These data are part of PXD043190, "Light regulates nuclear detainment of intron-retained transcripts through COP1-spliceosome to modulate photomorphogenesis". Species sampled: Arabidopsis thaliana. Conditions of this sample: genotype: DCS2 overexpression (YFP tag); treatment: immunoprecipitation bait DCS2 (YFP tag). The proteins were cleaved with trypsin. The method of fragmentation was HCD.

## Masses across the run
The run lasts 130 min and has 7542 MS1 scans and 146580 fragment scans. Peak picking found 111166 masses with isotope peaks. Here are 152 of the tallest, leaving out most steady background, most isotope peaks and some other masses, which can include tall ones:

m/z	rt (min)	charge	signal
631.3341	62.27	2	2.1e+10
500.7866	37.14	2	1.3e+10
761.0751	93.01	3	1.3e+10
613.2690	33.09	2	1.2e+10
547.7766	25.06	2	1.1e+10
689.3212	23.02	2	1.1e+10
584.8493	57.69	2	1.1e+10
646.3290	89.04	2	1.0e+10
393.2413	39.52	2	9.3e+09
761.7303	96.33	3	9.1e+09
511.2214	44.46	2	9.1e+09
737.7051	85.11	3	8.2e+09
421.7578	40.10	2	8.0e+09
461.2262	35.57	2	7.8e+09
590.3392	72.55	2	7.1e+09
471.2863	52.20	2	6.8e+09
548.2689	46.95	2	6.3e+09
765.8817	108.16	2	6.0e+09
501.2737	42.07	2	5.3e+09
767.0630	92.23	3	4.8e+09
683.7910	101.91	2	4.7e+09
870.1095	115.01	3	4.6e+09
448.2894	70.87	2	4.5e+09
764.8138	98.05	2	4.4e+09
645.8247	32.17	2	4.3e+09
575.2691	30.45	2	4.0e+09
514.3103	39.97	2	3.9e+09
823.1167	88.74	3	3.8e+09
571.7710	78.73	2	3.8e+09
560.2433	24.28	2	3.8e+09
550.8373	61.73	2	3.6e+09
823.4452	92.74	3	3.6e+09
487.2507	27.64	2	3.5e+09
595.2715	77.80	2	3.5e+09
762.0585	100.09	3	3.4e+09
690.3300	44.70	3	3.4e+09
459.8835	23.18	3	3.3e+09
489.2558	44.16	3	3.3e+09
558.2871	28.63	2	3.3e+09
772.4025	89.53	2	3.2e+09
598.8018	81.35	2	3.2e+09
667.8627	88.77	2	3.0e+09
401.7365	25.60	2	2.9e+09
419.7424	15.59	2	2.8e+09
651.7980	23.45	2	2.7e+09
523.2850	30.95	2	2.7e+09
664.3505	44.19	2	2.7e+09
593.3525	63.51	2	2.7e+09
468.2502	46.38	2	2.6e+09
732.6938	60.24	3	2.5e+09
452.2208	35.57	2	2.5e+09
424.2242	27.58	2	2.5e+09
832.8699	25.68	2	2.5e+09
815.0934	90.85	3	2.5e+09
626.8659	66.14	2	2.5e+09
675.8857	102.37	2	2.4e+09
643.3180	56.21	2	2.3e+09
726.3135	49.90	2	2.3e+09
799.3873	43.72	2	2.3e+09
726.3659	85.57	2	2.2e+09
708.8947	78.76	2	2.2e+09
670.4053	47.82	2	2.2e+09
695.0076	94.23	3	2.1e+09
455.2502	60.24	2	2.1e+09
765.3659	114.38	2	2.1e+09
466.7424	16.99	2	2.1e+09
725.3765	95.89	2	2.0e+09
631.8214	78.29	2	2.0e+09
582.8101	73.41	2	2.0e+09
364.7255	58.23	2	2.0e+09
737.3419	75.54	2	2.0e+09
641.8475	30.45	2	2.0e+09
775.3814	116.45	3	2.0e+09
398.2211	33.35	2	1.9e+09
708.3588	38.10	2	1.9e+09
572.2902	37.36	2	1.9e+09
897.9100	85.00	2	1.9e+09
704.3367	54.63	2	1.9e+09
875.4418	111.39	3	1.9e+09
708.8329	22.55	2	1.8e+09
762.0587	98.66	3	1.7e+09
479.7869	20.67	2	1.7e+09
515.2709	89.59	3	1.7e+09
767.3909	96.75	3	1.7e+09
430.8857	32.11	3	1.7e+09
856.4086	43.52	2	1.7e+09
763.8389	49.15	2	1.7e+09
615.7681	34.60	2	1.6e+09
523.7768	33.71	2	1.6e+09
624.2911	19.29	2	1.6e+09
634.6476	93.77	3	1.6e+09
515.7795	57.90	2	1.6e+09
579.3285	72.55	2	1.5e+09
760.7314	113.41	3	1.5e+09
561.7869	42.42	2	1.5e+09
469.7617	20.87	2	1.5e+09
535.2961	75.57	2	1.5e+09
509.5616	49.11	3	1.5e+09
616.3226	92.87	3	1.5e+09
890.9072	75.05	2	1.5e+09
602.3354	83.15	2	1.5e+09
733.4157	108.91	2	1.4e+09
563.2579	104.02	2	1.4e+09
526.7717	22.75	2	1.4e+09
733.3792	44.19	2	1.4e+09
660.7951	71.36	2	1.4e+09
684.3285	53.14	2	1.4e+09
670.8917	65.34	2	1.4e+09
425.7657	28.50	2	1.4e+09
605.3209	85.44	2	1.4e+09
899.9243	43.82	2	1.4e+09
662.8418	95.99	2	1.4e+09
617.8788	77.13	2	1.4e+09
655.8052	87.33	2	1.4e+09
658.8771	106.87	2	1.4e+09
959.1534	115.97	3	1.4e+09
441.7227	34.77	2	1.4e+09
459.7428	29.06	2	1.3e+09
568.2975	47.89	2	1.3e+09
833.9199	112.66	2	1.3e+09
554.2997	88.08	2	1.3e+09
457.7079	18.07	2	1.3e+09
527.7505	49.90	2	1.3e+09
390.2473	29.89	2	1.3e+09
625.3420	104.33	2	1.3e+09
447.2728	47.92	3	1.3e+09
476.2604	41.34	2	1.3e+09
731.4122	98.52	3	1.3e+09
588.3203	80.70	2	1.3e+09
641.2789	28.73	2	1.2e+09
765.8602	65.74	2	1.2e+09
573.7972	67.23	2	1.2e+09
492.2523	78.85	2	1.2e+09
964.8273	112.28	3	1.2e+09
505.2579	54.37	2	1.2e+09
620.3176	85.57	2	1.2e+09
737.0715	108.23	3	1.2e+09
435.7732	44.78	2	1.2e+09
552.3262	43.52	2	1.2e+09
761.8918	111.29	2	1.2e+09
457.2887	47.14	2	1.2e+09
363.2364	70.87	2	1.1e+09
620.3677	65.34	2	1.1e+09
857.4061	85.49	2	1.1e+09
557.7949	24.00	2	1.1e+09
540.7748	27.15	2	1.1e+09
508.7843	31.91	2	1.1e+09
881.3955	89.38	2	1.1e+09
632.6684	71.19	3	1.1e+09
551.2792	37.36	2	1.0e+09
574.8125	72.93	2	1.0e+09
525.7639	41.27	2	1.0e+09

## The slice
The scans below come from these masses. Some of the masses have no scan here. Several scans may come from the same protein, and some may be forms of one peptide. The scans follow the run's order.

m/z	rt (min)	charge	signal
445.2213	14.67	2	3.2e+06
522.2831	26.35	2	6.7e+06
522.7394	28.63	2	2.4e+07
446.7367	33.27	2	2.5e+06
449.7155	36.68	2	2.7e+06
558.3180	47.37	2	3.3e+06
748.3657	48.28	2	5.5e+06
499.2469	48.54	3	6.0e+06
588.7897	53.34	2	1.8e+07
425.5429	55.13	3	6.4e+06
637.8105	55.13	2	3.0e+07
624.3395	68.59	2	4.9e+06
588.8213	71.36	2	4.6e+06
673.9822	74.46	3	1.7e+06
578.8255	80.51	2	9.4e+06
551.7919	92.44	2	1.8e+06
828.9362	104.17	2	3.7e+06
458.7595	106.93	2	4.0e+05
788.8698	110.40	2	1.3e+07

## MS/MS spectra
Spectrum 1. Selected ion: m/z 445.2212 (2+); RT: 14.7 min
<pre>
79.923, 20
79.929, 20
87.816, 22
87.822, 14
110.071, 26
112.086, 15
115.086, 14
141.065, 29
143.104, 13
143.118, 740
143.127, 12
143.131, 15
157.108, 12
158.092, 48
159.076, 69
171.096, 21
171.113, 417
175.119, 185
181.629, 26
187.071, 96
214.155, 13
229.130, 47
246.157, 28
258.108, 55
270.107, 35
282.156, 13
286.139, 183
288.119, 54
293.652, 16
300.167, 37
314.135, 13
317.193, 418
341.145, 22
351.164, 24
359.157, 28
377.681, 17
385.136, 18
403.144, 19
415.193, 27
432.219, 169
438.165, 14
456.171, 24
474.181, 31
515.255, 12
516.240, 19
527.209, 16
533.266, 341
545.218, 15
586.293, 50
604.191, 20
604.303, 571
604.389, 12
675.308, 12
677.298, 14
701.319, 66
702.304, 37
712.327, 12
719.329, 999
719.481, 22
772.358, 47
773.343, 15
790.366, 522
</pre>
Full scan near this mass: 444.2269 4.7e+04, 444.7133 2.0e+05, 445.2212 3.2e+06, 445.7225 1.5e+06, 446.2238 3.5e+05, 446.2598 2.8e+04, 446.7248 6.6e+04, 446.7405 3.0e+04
Peptide matches:
1. VADATDAAR: high
Source protein: ATPase 1, plasma membrane-type (AHA1, P20649) (or a close relative)
Fragment annotation: imm(R-17) 112.086, a2 143.118, y1-18 157.108, y1-17 158.092, int AD-28 159.076, b2 171.113, y1 175.119, int AD 187.071, y2-17 229.130, y2 246.157, int ADA 258.108, int DAT-18 270.107, b3 286.139, int DAT 288.119, y6-18^2 293.652, y3-17 300.167, y3 317.193, y7-18^2 351.164, int ADAT 359.157, int DATD 403.144, y4-17 415.193, y4 432.219, y5-18 515.255, y5-17 516.240, y5 533.266, y6-18 586.293, y6 604.303, y7-18 701.319, y7-17 702.304, y7 719.329, y8-18 772.358, y8-17 773.343, y8 790.366

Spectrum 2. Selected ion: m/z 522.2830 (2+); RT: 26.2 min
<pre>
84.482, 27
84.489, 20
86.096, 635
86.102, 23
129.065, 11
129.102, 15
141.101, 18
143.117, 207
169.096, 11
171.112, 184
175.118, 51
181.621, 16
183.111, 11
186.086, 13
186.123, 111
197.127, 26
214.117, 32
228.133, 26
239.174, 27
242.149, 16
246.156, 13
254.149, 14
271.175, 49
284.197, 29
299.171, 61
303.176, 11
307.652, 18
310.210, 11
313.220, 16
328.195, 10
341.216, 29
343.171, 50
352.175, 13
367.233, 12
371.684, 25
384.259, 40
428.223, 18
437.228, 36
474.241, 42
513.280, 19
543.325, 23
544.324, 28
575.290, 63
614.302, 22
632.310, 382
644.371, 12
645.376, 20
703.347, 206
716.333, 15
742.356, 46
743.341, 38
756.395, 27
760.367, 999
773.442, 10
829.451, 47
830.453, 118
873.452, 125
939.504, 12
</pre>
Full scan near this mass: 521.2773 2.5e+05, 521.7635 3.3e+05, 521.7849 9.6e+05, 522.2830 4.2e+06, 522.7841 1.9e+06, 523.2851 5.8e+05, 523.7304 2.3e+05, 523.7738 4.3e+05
Peptide matches:
1. GLIGAGTNNAR: high
Source protein: 26S proteasome non-ATPase regulatory subunit 2 homolog A (RPN1A, Q9SIV2) (or a close relative)
Fragment annotation: imm(L/I) 86.096, int GA 129.065, a2 143.117, b2 171.112, y1 175.118, int NA 186.086, int IGA 242.149, y2 246.156, b3 284.197, int IGAG 299.171, y6-18^2 307.652, a4 313.220, b4 341.216, y3-17 343.171, y7^2 352.175, y8-18^2 371.684, y9-18^2 428.223, y9^2 437.228, y4 474.241, precursor-18^2 513.280, y5 575.290, y6-18 614.302, y6 632.310, y7 703.347, y8-18 742.356, y8-17 743.341, y8 760.367, y9 873.452

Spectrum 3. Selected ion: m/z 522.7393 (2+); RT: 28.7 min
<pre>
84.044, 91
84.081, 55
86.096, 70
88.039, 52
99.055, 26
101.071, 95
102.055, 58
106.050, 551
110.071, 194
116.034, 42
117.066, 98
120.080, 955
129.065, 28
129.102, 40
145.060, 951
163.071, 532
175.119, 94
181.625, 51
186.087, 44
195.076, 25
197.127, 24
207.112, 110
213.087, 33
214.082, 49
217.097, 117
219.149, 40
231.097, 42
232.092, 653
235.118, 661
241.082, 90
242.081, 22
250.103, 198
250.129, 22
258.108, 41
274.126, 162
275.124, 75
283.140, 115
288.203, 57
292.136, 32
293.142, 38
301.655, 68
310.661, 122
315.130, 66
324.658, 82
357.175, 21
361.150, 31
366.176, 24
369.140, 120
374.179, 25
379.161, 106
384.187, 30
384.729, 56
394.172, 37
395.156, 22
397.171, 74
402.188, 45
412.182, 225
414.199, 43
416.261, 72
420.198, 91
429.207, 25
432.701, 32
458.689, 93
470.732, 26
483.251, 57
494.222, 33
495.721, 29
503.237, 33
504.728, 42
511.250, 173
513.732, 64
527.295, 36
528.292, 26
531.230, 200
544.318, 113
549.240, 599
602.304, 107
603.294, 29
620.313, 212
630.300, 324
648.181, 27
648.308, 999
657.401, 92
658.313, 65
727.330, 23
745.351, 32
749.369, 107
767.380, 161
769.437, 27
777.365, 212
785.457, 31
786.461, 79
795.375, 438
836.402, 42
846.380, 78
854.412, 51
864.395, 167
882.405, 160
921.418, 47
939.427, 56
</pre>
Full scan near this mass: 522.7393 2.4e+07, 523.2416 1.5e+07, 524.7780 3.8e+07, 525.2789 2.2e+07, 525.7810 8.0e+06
Peptide matches:
1. HPGQEVFSGS: high
Source protein: ATPase 1, plasma membrane-type (AHA1, P20649) (or a close relative)
Fragment annotation: imm(E-18) 84.044, y1-18 88.039, imm(Q) 101.071, imm(E) 102.055, y1 106.050, imm(H) 110.071, imm(F) 120.080, y2-18 145.060, y2 163.071, int GQ 186.087, y3-18 232.092, b2 235.118, y3 250.103, int QE 258.108, b3-18 274.126, b5^2 275.124, int PGQ 283.140, b3 292.136, int GQE 315.130, b6^2 324.658, int QEV 357.175, y4-18 379.161, y4 397.171, b4-18 402.188, int PGQE 412.182, int GQEV 414.199, b4 420.198, b8-18^2 432.701, int PGQEV 511.250, precursor-18^2 513.732, b5-18 531.230, b5 549.240, a6 620.313, b6-18 630.300, b6 648.308, int PGQEVF 658.313, a7 767.380, b7-18 777.365, b7 795.375, a8 854.412, b8-18 864.395, b8 882.405, b9-18 921.418, b9 939.427

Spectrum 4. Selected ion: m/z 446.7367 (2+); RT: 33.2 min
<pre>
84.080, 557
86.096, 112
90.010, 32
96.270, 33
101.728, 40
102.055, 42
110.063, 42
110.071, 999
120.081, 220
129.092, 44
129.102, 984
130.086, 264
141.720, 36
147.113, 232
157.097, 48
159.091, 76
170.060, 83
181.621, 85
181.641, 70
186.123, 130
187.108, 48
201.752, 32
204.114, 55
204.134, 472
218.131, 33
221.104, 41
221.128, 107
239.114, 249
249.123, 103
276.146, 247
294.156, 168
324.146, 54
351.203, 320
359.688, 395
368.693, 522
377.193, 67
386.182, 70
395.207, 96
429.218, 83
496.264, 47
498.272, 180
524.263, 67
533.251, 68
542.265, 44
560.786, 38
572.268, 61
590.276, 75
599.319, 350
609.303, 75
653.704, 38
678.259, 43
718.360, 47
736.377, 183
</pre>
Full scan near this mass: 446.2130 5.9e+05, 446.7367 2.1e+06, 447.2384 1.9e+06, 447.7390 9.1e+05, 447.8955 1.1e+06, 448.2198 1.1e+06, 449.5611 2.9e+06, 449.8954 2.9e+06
Peptide matches:
1. GVHTFFGK: high
Source protein: ATPase 1, plasma membrane-type (AHA1, P20649) (or a close relative)
Fragment annotation: imm(K-17) 84.080, imm(H) 110.071, imm(F) 120.081, a2 129.102, y1-17 130.086, y1 147.113, b2 157.097, y2-18 186.123, y2-17 187.108, y2 204.134, int HT-18 221.104, int TF-28 221.128, int HT 239.114, int TF 249.123, b3-18 276.146, b3 294.156, y3 351.203, y6-18^2 359.688, y6^2 368.693, b4-18 377.193, int HTF 386.182, b4 395.207, y4 498.272, b5-18 524.263, int HTFF 533.251, y5 599.319, y6-18 718.360, y6 736.377

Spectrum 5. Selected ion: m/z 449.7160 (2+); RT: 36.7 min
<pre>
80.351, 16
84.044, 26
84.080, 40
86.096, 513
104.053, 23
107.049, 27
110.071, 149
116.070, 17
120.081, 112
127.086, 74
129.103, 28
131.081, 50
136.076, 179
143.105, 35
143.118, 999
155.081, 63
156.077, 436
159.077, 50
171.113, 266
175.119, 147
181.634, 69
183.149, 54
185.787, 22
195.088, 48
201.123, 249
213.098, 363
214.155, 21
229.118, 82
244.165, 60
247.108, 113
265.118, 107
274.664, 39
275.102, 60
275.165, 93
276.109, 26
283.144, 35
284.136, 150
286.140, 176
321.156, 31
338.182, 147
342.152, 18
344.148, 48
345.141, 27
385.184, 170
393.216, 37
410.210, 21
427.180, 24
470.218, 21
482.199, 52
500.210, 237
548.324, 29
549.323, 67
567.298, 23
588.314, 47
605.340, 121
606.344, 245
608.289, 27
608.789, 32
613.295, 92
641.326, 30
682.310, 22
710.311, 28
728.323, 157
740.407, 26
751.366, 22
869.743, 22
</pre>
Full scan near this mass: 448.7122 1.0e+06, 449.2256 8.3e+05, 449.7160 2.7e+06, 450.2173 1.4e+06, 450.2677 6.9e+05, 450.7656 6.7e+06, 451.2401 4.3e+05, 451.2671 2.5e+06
Peptide matches:
1. GLDIDTAGH: high
Source protein: ATPase 1, plasma membrane-type (AHA1, P20649)
Fragment annotation: imm(L/I) 86.096, imm(H) 110.071, a2 143.118, y1 156.077, b2 171.113, y2-18 195.088, int LD-28 201.123, y2 213.098, int LD 229.118, y3 284.136, b3 286.140, int DID 344.148, int DTAG 345.141, y4 385.184, y5-18 482.199, y5 500.210, y6 613.295, y7-18 710.311, y7 728.323

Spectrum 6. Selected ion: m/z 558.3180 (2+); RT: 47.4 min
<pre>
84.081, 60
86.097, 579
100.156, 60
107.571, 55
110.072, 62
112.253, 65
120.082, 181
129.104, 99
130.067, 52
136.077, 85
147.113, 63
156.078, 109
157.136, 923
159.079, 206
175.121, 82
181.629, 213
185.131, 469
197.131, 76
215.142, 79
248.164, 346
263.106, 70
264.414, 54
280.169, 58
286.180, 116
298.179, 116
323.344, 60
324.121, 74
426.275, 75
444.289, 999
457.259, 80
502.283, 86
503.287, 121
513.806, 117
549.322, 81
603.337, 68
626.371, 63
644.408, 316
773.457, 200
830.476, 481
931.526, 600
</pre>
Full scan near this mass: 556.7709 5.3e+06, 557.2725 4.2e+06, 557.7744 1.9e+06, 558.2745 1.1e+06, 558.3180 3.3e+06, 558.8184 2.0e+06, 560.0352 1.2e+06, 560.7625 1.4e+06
Peptide matches:
1. ALTGESLPVTK: high
Source protein: ATPase 1, plasma membrane-type (AHA1, P20649) (or a close relative)
Fragment annotation: imm(K-17) 84.081, imm(L/I) 86.097, y1-18 129.104, y1 147.113, a2 157.136, int TG 159.079, b2 185.131, int PV 197.131, int LT 215.142, y2 248.164, int SLP-18 280.169, b3 286.180, int SLP 298.179, y4-18 426.275, y4 444.289, y9-18^2 457.259, y10-18^2 513.806, precursor-18^2 549.322, y6 644.408, y7 773.457, y8 830.476, y9 931.526

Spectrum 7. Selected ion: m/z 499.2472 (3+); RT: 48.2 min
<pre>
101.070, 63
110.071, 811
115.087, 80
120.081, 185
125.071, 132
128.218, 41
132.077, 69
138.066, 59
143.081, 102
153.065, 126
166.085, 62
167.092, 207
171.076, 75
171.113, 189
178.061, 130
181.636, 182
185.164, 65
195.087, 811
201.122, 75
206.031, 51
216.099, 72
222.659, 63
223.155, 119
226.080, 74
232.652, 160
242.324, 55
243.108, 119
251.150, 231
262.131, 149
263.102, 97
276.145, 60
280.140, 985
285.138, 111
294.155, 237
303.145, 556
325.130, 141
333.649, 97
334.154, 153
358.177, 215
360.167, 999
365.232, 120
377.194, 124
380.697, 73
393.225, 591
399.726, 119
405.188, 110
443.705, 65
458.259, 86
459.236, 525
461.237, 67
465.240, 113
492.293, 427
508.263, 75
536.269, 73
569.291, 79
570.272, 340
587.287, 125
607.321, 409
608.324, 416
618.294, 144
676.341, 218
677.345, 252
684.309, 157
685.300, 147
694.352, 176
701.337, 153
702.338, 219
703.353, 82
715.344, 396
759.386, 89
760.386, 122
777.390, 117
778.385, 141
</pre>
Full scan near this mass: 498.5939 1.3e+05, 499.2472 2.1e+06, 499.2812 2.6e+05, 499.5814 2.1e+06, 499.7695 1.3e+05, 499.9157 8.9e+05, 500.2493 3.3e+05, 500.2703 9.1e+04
Peptide matches:
1. AAHLVDSTNQVGHF: high
Source protein: ATPase 1, plasma membrane-type (AHA1, P20649) (or a close relative)
Fragment annotation: imm(Q) 101.070, imm(H) 110.071, a2 115.087, imm(F) 120.081, b2-18 125.071, b2 143.081, y1 166.085, int GH-28 167.092, int GH 195.087, int TN 216.099, int HL-28 223.155, int NQ 243.108, int HL 251.150, b3-18 262.131, b3 280.140, int VGH 294.155, y2 303.145, y3 360.167, a4 365.232, b4 393.225, y4 459.236, b5 492.293, y5-17 570.272, b6 607.321, b7-18 676.341, y6-17 684.309, b7 694.352, y6 701.337, b8-18 777.390

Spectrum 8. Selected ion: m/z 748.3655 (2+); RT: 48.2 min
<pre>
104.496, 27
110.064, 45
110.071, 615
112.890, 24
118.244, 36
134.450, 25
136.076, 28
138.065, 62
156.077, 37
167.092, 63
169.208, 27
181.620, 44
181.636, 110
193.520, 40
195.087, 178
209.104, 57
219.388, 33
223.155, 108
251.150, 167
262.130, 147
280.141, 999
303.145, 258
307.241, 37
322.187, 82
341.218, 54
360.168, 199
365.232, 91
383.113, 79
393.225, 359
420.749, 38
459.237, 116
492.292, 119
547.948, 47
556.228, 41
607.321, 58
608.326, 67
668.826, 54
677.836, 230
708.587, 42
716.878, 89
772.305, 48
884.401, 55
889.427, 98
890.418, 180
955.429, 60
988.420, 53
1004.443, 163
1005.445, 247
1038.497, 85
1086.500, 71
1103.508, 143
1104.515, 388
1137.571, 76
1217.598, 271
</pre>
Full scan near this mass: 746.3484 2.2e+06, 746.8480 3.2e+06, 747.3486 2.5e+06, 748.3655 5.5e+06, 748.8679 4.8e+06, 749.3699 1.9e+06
The same neutral mass as scan 7, in a different charge state and at about the same time. Recurring here: scan 7's b3, b4, b5, b6, y2, y3 and y4.
Peptide matches:
1. AAHLVDSTNQVGHF: high
Source protein: ATPase 1, plasma membrane-type (AHA1, P20649) (or a close relative)
Fragment annotation: imm(H) 110.071, int GH-28 167.092, int GH 195.087, int AH 209.104, int HL-28 223.155, int HL 251.150, b3-18 262.130, b3 280.141, y2 303.145, int AHL 322.187, y3 360.168, a4 365.232, b4 393.225, y4 459.237, b5 492.292, b6 607.321, y12-17^2 668.826, y8 889.427, y9 1004.443, y10-17 1086.500, y10 1103.508

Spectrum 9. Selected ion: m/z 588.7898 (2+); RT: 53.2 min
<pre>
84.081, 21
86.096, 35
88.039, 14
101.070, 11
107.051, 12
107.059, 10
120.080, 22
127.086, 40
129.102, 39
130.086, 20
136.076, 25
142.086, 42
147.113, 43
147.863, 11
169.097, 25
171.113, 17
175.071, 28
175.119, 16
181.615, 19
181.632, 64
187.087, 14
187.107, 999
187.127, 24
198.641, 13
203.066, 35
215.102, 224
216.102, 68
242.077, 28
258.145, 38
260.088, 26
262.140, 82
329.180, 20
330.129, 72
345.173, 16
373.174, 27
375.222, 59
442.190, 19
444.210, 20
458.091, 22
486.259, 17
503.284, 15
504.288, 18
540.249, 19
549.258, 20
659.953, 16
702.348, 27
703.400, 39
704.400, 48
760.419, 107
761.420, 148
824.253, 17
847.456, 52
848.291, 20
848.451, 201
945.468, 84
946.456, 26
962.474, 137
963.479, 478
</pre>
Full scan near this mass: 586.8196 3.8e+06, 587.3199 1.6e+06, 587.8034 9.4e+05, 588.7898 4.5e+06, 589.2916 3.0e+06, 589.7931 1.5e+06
Peptide matches:
1. DVDSGLSQLDK: high
Source protein: 26S proteasome non-ATPase regulatory subunit 2 homolog A (RPN1A, Q9SIV2)
Fragment annotation: imm(K-17) 84.081, imm(L/I) 86.096, a1 88.039, imm(Q) 101.070, y1-18 129.102, y1-17 130.086, y1 147.113, int GL 171.113, int DS-28 175.071, a2 187.107, int DS 203.066, b2 215.102, int DSG-18 242.077, int SGL 258.145, int DSG 260.088, y2 262.140, int LSQ 329.180, b3 330.129, int DSGL 373.174, y3 375.222, int SQLD 444.210, y4-17 486.259, y4 503.284, y6 703.400, y7 760.419, y8 847.456, y9-17 945.468, y9 962.474

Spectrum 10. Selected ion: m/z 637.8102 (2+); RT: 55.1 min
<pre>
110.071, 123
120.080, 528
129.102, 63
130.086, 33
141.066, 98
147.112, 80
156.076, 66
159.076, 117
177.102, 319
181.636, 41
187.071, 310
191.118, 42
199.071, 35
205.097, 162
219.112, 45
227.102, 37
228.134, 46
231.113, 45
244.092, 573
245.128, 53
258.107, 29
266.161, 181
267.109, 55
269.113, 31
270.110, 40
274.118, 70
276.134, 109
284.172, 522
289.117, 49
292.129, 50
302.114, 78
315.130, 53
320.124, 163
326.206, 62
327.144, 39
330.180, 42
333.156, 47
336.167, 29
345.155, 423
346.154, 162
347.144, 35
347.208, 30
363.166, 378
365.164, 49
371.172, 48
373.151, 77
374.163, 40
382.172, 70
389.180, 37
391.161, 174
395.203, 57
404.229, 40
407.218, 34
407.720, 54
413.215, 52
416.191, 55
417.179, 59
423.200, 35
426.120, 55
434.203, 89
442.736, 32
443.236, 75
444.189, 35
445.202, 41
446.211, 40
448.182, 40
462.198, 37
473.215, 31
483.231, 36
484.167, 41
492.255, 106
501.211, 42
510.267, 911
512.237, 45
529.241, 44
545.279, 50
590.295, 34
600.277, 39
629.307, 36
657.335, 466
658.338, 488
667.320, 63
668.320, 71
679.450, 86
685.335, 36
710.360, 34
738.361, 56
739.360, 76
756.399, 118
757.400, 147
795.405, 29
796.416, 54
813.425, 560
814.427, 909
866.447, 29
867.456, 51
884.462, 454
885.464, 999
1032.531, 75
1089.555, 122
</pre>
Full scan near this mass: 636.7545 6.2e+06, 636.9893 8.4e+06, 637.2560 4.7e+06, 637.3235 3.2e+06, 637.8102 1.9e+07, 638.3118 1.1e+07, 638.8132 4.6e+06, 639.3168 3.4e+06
Peptide matches:
1. ADGFAGVFPEHK: high
Source protein: ATPase 1, plasma membrane-type (AHA1, P20649) (or a close relative)
Fragment annotation: imm(H) 110.071, imm(F) 120.080, y1-18 129.102, y1-17 130.086, y1 147.112, a2 159.076, int GF-28 177.102, b2 187.071, int FA-28 191.118, int GF 205.097, int FA 219.112, int PE 227.102, int AGV 228.134, b3 244.092, int FP 245.128, y2-18 266.161, int EH 267.109, int GFA 276.134, y2 284.172, int DGF 320.124, int GFAG 333.156, a4 363.166, b4-18 373.151, b4 391.161, y3-18 395.203, y7^2 407.218, y3 413.215, a5 434.203, y8^2 442.736, b5-18 444.189, b5 462.198, y4-18 492.255, b6-18 501.211, y4 510.267, b7-18 600.277, y5 657.335, y6 756.399, y7 813.425, y8-18 866.447, y8 884.462

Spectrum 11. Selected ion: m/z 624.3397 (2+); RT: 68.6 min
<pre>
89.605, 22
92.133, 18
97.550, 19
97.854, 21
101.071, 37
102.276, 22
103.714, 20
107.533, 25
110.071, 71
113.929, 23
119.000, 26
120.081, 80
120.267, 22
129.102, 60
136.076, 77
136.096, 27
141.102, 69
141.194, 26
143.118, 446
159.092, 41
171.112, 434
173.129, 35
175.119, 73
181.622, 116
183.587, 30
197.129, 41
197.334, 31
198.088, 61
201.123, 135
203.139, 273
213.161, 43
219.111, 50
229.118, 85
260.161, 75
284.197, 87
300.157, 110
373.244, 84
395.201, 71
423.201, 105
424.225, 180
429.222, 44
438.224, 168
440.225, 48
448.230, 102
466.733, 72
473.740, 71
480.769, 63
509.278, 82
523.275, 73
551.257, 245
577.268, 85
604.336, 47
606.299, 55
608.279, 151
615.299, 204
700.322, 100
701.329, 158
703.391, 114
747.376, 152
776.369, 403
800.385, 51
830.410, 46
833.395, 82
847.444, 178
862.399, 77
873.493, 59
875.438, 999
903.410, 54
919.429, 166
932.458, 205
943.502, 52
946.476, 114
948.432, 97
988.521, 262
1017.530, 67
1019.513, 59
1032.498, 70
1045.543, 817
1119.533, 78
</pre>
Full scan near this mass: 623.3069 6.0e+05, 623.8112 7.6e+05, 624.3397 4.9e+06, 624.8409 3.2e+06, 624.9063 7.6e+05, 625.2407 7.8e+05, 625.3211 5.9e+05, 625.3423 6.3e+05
Peptide matches:
1. GDIHQGPAVLGLA: low
2. GDIHQGPAVIGLA: low
Source protein: 26S proteasome non-ATPase regulatory subunit 2 homolog A (RPN1A, Q9SIV2) (or a close relative)
Fragment annotation for the first candidate: imm(Q) 101.071, imm(H) 110.071, int AV-28 143.118, int AV 171.112, int DI-28 201.123, y2 203.139, int VL 213.161, int DI 229.118, y3 260.161, int AVL 284.197, y4 373.244, a4 395.201, b4 423.201, b9-18^2 429.222, b9^2 438.224, b11^2 523.275, b5 551.257, b6 608.279, b8 776.369, a9 847.444, b9 875.438, b10 988.521, b11 1045.543

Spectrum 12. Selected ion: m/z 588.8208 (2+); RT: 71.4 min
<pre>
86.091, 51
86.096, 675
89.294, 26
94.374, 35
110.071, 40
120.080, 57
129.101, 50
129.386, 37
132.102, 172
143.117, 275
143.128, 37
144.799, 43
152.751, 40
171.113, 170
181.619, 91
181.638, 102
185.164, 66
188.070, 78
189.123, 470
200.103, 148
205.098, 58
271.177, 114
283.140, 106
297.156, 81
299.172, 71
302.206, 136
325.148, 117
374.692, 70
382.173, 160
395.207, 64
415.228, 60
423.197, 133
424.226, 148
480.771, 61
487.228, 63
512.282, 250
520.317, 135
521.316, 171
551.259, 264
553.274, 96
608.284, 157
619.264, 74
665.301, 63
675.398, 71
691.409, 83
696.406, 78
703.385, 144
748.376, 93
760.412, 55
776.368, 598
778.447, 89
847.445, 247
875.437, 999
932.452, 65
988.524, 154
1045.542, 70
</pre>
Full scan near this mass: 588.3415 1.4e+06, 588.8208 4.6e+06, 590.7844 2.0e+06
Peptide matches:
1. GDIHQGPAVLGL: low
2. GDIHQGPAVIGL: low
Source protein: 26S proteasome non-ATPase regulatory subunit 2 homolog A (RPN1A, Q9SIV2) (or a close relative)
Fragment annotation for the first candidate: imm(L/I) 86.096, imm(H) 110.071, y1 132.102, y2-18 171.113, y2 189.123, int QGP 283.140, y3 302.206, b4 423.197, b5 551.259, b6 608.284, a8 748.376, b8 776.368, a9 847.445, b9 875.437, b10 988.524, b11 1045.542

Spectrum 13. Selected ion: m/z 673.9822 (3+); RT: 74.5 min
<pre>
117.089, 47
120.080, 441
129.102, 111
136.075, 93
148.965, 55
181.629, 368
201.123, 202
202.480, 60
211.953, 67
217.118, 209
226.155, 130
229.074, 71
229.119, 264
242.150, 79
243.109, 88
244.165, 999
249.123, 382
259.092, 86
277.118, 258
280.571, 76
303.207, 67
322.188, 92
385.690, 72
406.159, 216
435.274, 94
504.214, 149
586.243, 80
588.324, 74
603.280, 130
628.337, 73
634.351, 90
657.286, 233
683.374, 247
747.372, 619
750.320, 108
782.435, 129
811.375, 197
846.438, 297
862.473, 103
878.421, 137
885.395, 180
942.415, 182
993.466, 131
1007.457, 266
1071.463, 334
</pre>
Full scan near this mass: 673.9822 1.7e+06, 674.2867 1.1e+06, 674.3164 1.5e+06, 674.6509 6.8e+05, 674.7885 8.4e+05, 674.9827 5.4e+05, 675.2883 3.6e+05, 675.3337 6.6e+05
Peptide matches:
1. VENQDAIDAAM[+15.9949]VGM[+15.9949]LADPK: fairly high
Source protein: ATPase 1, plasma membrane-type (AHA1, P20649) (or a close relative)
Fragment annotation: y1-18 129.102, a2 201.123, y2-18 226.155, b2 229.119, y2 244.165, b5 586.243, b6 657.286, y7-64 683.374, y7 747.372, y8-64 782.435, y8 846.438, b8 885.395, y9 993.466

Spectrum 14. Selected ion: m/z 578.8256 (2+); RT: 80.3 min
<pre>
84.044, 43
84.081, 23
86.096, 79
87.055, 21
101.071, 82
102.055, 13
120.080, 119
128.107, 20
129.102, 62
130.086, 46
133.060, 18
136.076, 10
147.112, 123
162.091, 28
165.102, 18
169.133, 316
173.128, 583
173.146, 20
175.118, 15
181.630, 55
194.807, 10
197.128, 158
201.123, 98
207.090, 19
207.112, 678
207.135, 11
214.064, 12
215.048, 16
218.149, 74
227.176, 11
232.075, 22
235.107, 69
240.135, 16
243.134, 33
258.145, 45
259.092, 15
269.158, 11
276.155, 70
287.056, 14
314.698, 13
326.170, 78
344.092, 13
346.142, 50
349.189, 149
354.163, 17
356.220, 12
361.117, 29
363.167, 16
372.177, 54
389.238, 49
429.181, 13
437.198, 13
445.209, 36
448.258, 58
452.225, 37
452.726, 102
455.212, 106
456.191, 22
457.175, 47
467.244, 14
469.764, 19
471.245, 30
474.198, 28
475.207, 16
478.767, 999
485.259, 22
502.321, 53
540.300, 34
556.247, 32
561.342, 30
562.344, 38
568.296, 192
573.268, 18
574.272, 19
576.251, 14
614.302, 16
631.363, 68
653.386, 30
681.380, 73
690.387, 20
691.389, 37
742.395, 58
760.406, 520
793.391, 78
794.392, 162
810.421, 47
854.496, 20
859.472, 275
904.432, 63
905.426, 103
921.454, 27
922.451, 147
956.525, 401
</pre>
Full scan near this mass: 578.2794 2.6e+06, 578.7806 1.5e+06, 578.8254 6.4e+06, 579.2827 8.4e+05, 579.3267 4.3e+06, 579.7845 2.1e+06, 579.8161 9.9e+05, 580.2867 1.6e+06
Peptide matches:
1. SIPVEELIEK: high
Source protein: ATPase 1, plasma membrane-type (AHA1, P20649) (or a close relative)
Fragment annotation: imm(E-18) 84.044, imm(K-17) 84.081, imm(L/I) 86.096, imm(E) 102.055, y1-18 129.102, y1-17 130.086, y1 147.112, int PV-28 169.133, a2 173.128, int PV 197.128, b2 201.123, int LI 227.176, int EL 243.134, y2-18 258.145, int EE 259.092, y2 276.155, int PVE 326.170, int EEL-18 354.163, int ELI 356.220, int EEL 372.177, y3 389.238, int PVEE 455.212, y8-18^2 469.764, int VEEL 471.245, y8^2 478.767, int EELI 485.259, y4 502.321, int PVEEL 568.296, y5 631.363, int PVEELI 681.380, y6-18 742.395, y6 760.406, y7 859.472, y8 956.525

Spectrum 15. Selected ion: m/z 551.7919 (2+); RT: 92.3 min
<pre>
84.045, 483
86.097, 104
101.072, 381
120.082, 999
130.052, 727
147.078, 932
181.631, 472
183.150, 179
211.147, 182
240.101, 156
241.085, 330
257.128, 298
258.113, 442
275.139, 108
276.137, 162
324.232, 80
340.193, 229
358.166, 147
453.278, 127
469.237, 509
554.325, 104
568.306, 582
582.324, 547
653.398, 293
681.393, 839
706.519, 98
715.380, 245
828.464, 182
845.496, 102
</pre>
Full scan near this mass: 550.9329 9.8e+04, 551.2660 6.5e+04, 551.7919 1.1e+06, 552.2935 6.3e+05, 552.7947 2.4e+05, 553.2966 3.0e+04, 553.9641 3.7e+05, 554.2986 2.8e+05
Peptide matches:
1. IPIEEVFQQ: high
Source protein: ATPase 1, plasma membrane-type (AHA1, P20649) (or a close relative)
Fragment annotation: imm(E-18) 84.045, imm(L/I) 86.097, imm(Q) 101.072, imm(F) 120.082, y1-17 130.052, y1 147.078, a2 183.150, b2 211.147, y2-18 257.128, y2-17 258.113, y2 275.139, int FQ 276.137, b3 324.232, int PIE 340.193, int EEV 358.166, b4 453.278, int PIEE 469.237, a5 554.325, int PIEEV 568.306, b5 582.324, a6 653.398, b6 681.393, int PIEEVF 715.380, b7 828.464

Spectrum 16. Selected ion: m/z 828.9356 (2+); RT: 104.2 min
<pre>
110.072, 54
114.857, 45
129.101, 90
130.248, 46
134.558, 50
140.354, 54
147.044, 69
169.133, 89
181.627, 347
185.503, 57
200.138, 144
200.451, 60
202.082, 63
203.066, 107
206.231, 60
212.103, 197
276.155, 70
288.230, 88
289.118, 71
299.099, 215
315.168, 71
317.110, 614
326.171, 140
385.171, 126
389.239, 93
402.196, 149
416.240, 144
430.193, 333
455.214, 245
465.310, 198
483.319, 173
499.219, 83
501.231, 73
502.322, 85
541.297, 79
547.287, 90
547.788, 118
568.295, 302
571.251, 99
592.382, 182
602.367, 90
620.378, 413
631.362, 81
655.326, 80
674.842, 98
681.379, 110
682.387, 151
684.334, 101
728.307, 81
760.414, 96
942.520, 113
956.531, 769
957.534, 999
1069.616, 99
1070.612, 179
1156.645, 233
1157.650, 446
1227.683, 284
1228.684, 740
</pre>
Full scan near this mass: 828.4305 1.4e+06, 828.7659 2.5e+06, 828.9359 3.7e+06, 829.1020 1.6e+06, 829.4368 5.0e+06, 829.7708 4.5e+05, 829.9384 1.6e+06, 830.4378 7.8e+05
Compared with scan 14, this peptide measures about 500.22 Da heavier. Shared peaks include that scan's y2, y3, y4, y5, y6 and y8.
Peptide matches:
1. DSNIASIPVEELIEK: high
Source protein: ATPase 1, plasma membrane-type (AHA1, P20649)
Fragment annotation: y1-18 129.101, b2 203.066, y2 276.155, a3 289.118, b3-18 299.099, int SNI 315.168, b3 317.110, int PVE 326.171, y3 389.239, a4 402.196, b4 430.193, int PVEE 455.214, b5 501.231, y4 502.322, int PVEEL 568.295, y5 631.362, int PVEELI 681.379, y6 760.414, y8 956.531, y9 1069.616, y10 1156.645, y11 1227.683

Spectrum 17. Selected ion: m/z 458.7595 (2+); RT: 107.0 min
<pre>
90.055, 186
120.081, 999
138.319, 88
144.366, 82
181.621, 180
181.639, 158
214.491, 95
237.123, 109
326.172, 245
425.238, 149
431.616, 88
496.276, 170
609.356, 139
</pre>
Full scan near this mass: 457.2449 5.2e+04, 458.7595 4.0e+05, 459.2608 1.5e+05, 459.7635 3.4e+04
Peptide matches:
1. APLDVIAFA: high
Source protein: 26S proteasome non-ATPase regulatory subunit 2 homolog A (RPN1A, Q9SIV2) (or a close relative)
Fragment annotation: y1 90.055, imm(F) 120.081, y2 237.123, int PLD 326.172, int PLDV 425.238, b5 496.276, b6 609.356

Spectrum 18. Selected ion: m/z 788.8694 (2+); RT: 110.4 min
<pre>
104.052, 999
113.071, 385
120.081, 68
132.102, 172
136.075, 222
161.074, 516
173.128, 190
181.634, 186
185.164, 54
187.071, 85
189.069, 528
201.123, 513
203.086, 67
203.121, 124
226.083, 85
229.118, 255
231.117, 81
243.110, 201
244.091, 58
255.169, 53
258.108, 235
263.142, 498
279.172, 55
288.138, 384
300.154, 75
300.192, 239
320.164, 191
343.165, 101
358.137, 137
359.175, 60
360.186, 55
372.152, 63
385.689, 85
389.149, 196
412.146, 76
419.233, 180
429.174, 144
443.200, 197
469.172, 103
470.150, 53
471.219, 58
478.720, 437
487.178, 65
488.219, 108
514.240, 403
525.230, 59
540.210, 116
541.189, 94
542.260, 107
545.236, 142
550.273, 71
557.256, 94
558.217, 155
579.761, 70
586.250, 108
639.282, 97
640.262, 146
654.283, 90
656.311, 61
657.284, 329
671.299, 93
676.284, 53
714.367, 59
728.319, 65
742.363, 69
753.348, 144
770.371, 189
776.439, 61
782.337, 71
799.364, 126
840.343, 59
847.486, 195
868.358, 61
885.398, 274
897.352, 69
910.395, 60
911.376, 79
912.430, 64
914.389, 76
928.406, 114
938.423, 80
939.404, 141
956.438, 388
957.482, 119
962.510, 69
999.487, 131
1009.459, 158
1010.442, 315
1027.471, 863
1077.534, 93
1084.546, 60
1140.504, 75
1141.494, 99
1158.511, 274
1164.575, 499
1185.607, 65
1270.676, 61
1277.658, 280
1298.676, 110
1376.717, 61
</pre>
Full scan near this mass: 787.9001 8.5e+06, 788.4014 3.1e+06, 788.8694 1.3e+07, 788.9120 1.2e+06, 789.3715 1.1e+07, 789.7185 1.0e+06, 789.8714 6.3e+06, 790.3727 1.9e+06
Relative to scan 13, the neutral mass is about 443.20 Da lighter. Shared peaks include scan 13's b2, b5, b6 and b8. Shifted by that mass: scan 13's y9 to 550.273 (y5 here).
Peptide matches:
1. VENQDAIDAAMVGML: high
Source protein: ATPase 1, plasma membrane-type (AHA1, P20649) (or a close relative)
Fragment annotation: imm(M) 104.052, y1 132.102, int GM-28 161.074, int DA 187.071, int GM 189.069, a2 201.123, int AM 203.086, int MV-28 203.121, int EN-18 226.083, b2 229.118, int MV 231.117, int NQ 243.110, int EN 244.091, int DAA 258.108, y2 263.142, int MVG 288.138, int DAI 300.154, y3 320.164, b3 343.165, int NQD 358.137, int AMVG 359.175, int ENQ 372.152, int DAAM 389.149, y4 419.233, int NQDA 429.174, b4 471.219, int ENQD 487.178, y5 550.273, b5 586.250, b6-18 639.282, b6-17 640.262, b6 657.284, b7-17 753.348, b7 770.371, b8 885.398, b9-18 938.423, b9-17 939.404, b9 956.438, b10-18 1009.459, b10-17 1010.442, b10 1027.471, b11-18 1140.504, b11-17 1141.494, b11 1158.511

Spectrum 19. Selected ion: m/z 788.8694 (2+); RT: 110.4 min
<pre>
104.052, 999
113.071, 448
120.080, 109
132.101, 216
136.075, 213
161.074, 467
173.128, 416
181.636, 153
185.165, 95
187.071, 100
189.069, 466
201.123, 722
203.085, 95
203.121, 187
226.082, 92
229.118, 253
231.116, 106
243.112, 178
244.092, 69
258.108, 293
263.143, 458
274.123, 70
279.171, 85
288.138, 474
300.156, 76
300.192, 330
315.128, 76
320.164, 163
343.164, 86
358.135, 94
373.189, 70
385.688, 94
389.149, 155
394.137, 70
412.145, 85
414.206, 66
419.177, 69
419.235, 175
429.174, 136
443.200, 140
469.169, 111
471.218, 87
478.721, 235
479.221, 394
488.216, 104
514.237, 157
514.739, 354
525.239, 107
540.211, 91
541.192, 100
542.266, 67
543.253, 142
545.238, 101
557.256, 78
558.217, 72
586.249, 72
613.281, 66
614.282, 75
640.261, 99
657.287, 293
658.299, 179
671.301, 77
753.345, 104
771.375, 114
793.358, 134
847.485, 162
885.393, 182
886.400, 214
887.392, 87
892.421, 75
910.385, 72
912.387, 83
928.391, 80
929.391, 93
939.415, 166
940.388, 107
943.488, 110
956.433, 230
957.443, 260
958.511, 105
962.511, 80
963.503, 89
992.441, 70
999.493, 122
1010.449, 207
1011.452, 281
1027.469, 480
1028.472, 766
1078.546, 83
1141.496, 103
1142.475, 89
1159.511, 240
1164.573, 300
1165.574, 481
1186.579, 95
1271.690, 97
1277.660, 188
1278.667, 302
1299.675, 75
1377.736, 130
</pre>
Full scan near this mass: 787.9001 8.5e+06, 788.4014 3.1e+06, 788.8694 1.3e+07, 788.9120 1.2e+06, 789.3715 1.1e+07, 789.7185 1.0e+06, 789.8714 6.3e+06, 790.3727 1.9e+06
The same precursor as scan 18 and at about the same time. The peaks in common include scan 18's b6, b8, b9, b10, y1, y2, y3 and y4.
Peptide matches:
1. VENQDAIDAAMVGML: high
Source protein: ATPase 1, plasma membrane-type (AHA1, P20649) (or a close relative)
Fragment annotation: imm(M) 104.052, y1 132.101, a2 201.123, b2 229.118, int DAA 258.108, y2 263.143, int AAM 274.123, int MVG 288.138, int DAI 300.156, int QDA 315.128, y3 320.164, b3 343.164, int NQD 358.135, int AAMV 373.189, int DAAM 389.149, int MVGM 419.177, y4 419.235, int NQDA 429.174, b4 471.218, b5 586.249, b6-17 640.261, b6 657.287, b7-17 753.345, b8 885.393, b9-17 939.415, b9 956.433, b9 13C 957.443, b10-17 1010.449, b10 1027.469, b11-17 1141.496

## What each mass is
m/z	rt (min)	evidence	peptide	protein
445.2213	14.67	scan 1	VADATDAAR	AHA1 (or a close relative)
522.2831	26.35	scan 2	GLIGAGTNNAR	RPN1A (or a close relative)
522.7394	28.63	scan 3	HPGQEVFSGS	AHA1 (or a close relative)
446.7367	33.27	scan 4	GVHTFFGK	AHA1 (or a close relative)
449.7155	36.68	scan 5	GLDIDTAGH	AHA1
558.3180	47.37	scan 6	ALTGESLPVTK	AHA1 (or a close relative)
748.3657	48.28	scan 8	AAHLVDSTNQVGHF	AHA1 (or a close relative)
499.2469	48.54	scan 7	AAHLVDSTNQVGHF	AHA1 (or a close relative)
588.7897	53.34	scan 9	DVDSGLSQLDK	RPN1A
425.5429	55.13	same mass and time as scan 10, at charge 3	ADGFAGVFPEHK	AHA1 (or a close relative)
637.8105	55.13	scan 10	ADGFAGVFPEHK	AHA1 (or a close relative)
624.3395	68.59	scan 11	GDIHQGPAVLGLA (I or L uncertain)	RPN1A (or a close relative)
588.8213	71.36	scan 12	GDIHQGPAVLGL (I or L uncertain)	RPN1A (or a close relative)
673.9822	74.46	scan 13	VENQDAIDAAM[+15.9949]VGM[+15.9949]LADPK	AHA1 (or a close relative)
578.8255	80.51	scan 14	SIPVEELIEK	AHA1 (or a close relative)
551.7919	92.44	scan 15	IPIEEVFQQ	AHA1 (or a close relative)
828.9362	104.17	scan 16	DSNIASIPVEELIEK	AHA1
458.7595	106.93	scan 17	APLDVIAFA	RPN1A (or a close relative)
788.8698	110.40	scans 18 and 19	VENQDAIDAAMVGML	AHA1 (or a close relative)

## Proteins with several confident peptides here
- Scans 1, 3, 4, 5, 6, 7, 8, 10, 13, 14, 15, 16, 18 and 19: 12 peptides of ATPase 1, plasma membrane-type (AHA1, P20649). These scans cover residues 17-25, 180-200, 215-236, 368-386, 543-569, 605-613 and 937-945 of its 949 residues. 10 of the peptides could also come from a close relative.
- Scans 2, 9, 11, 12 and 17: 5 peptides of 26S proteasome non-ATPase regulatory subunit 2 homolog A (RPN1A, Q9SIV2). These scans cover residues 426-436, 515-523, 628-640 and 712-722 of its 891 residues. 4 of the peptides could also come from a close relative.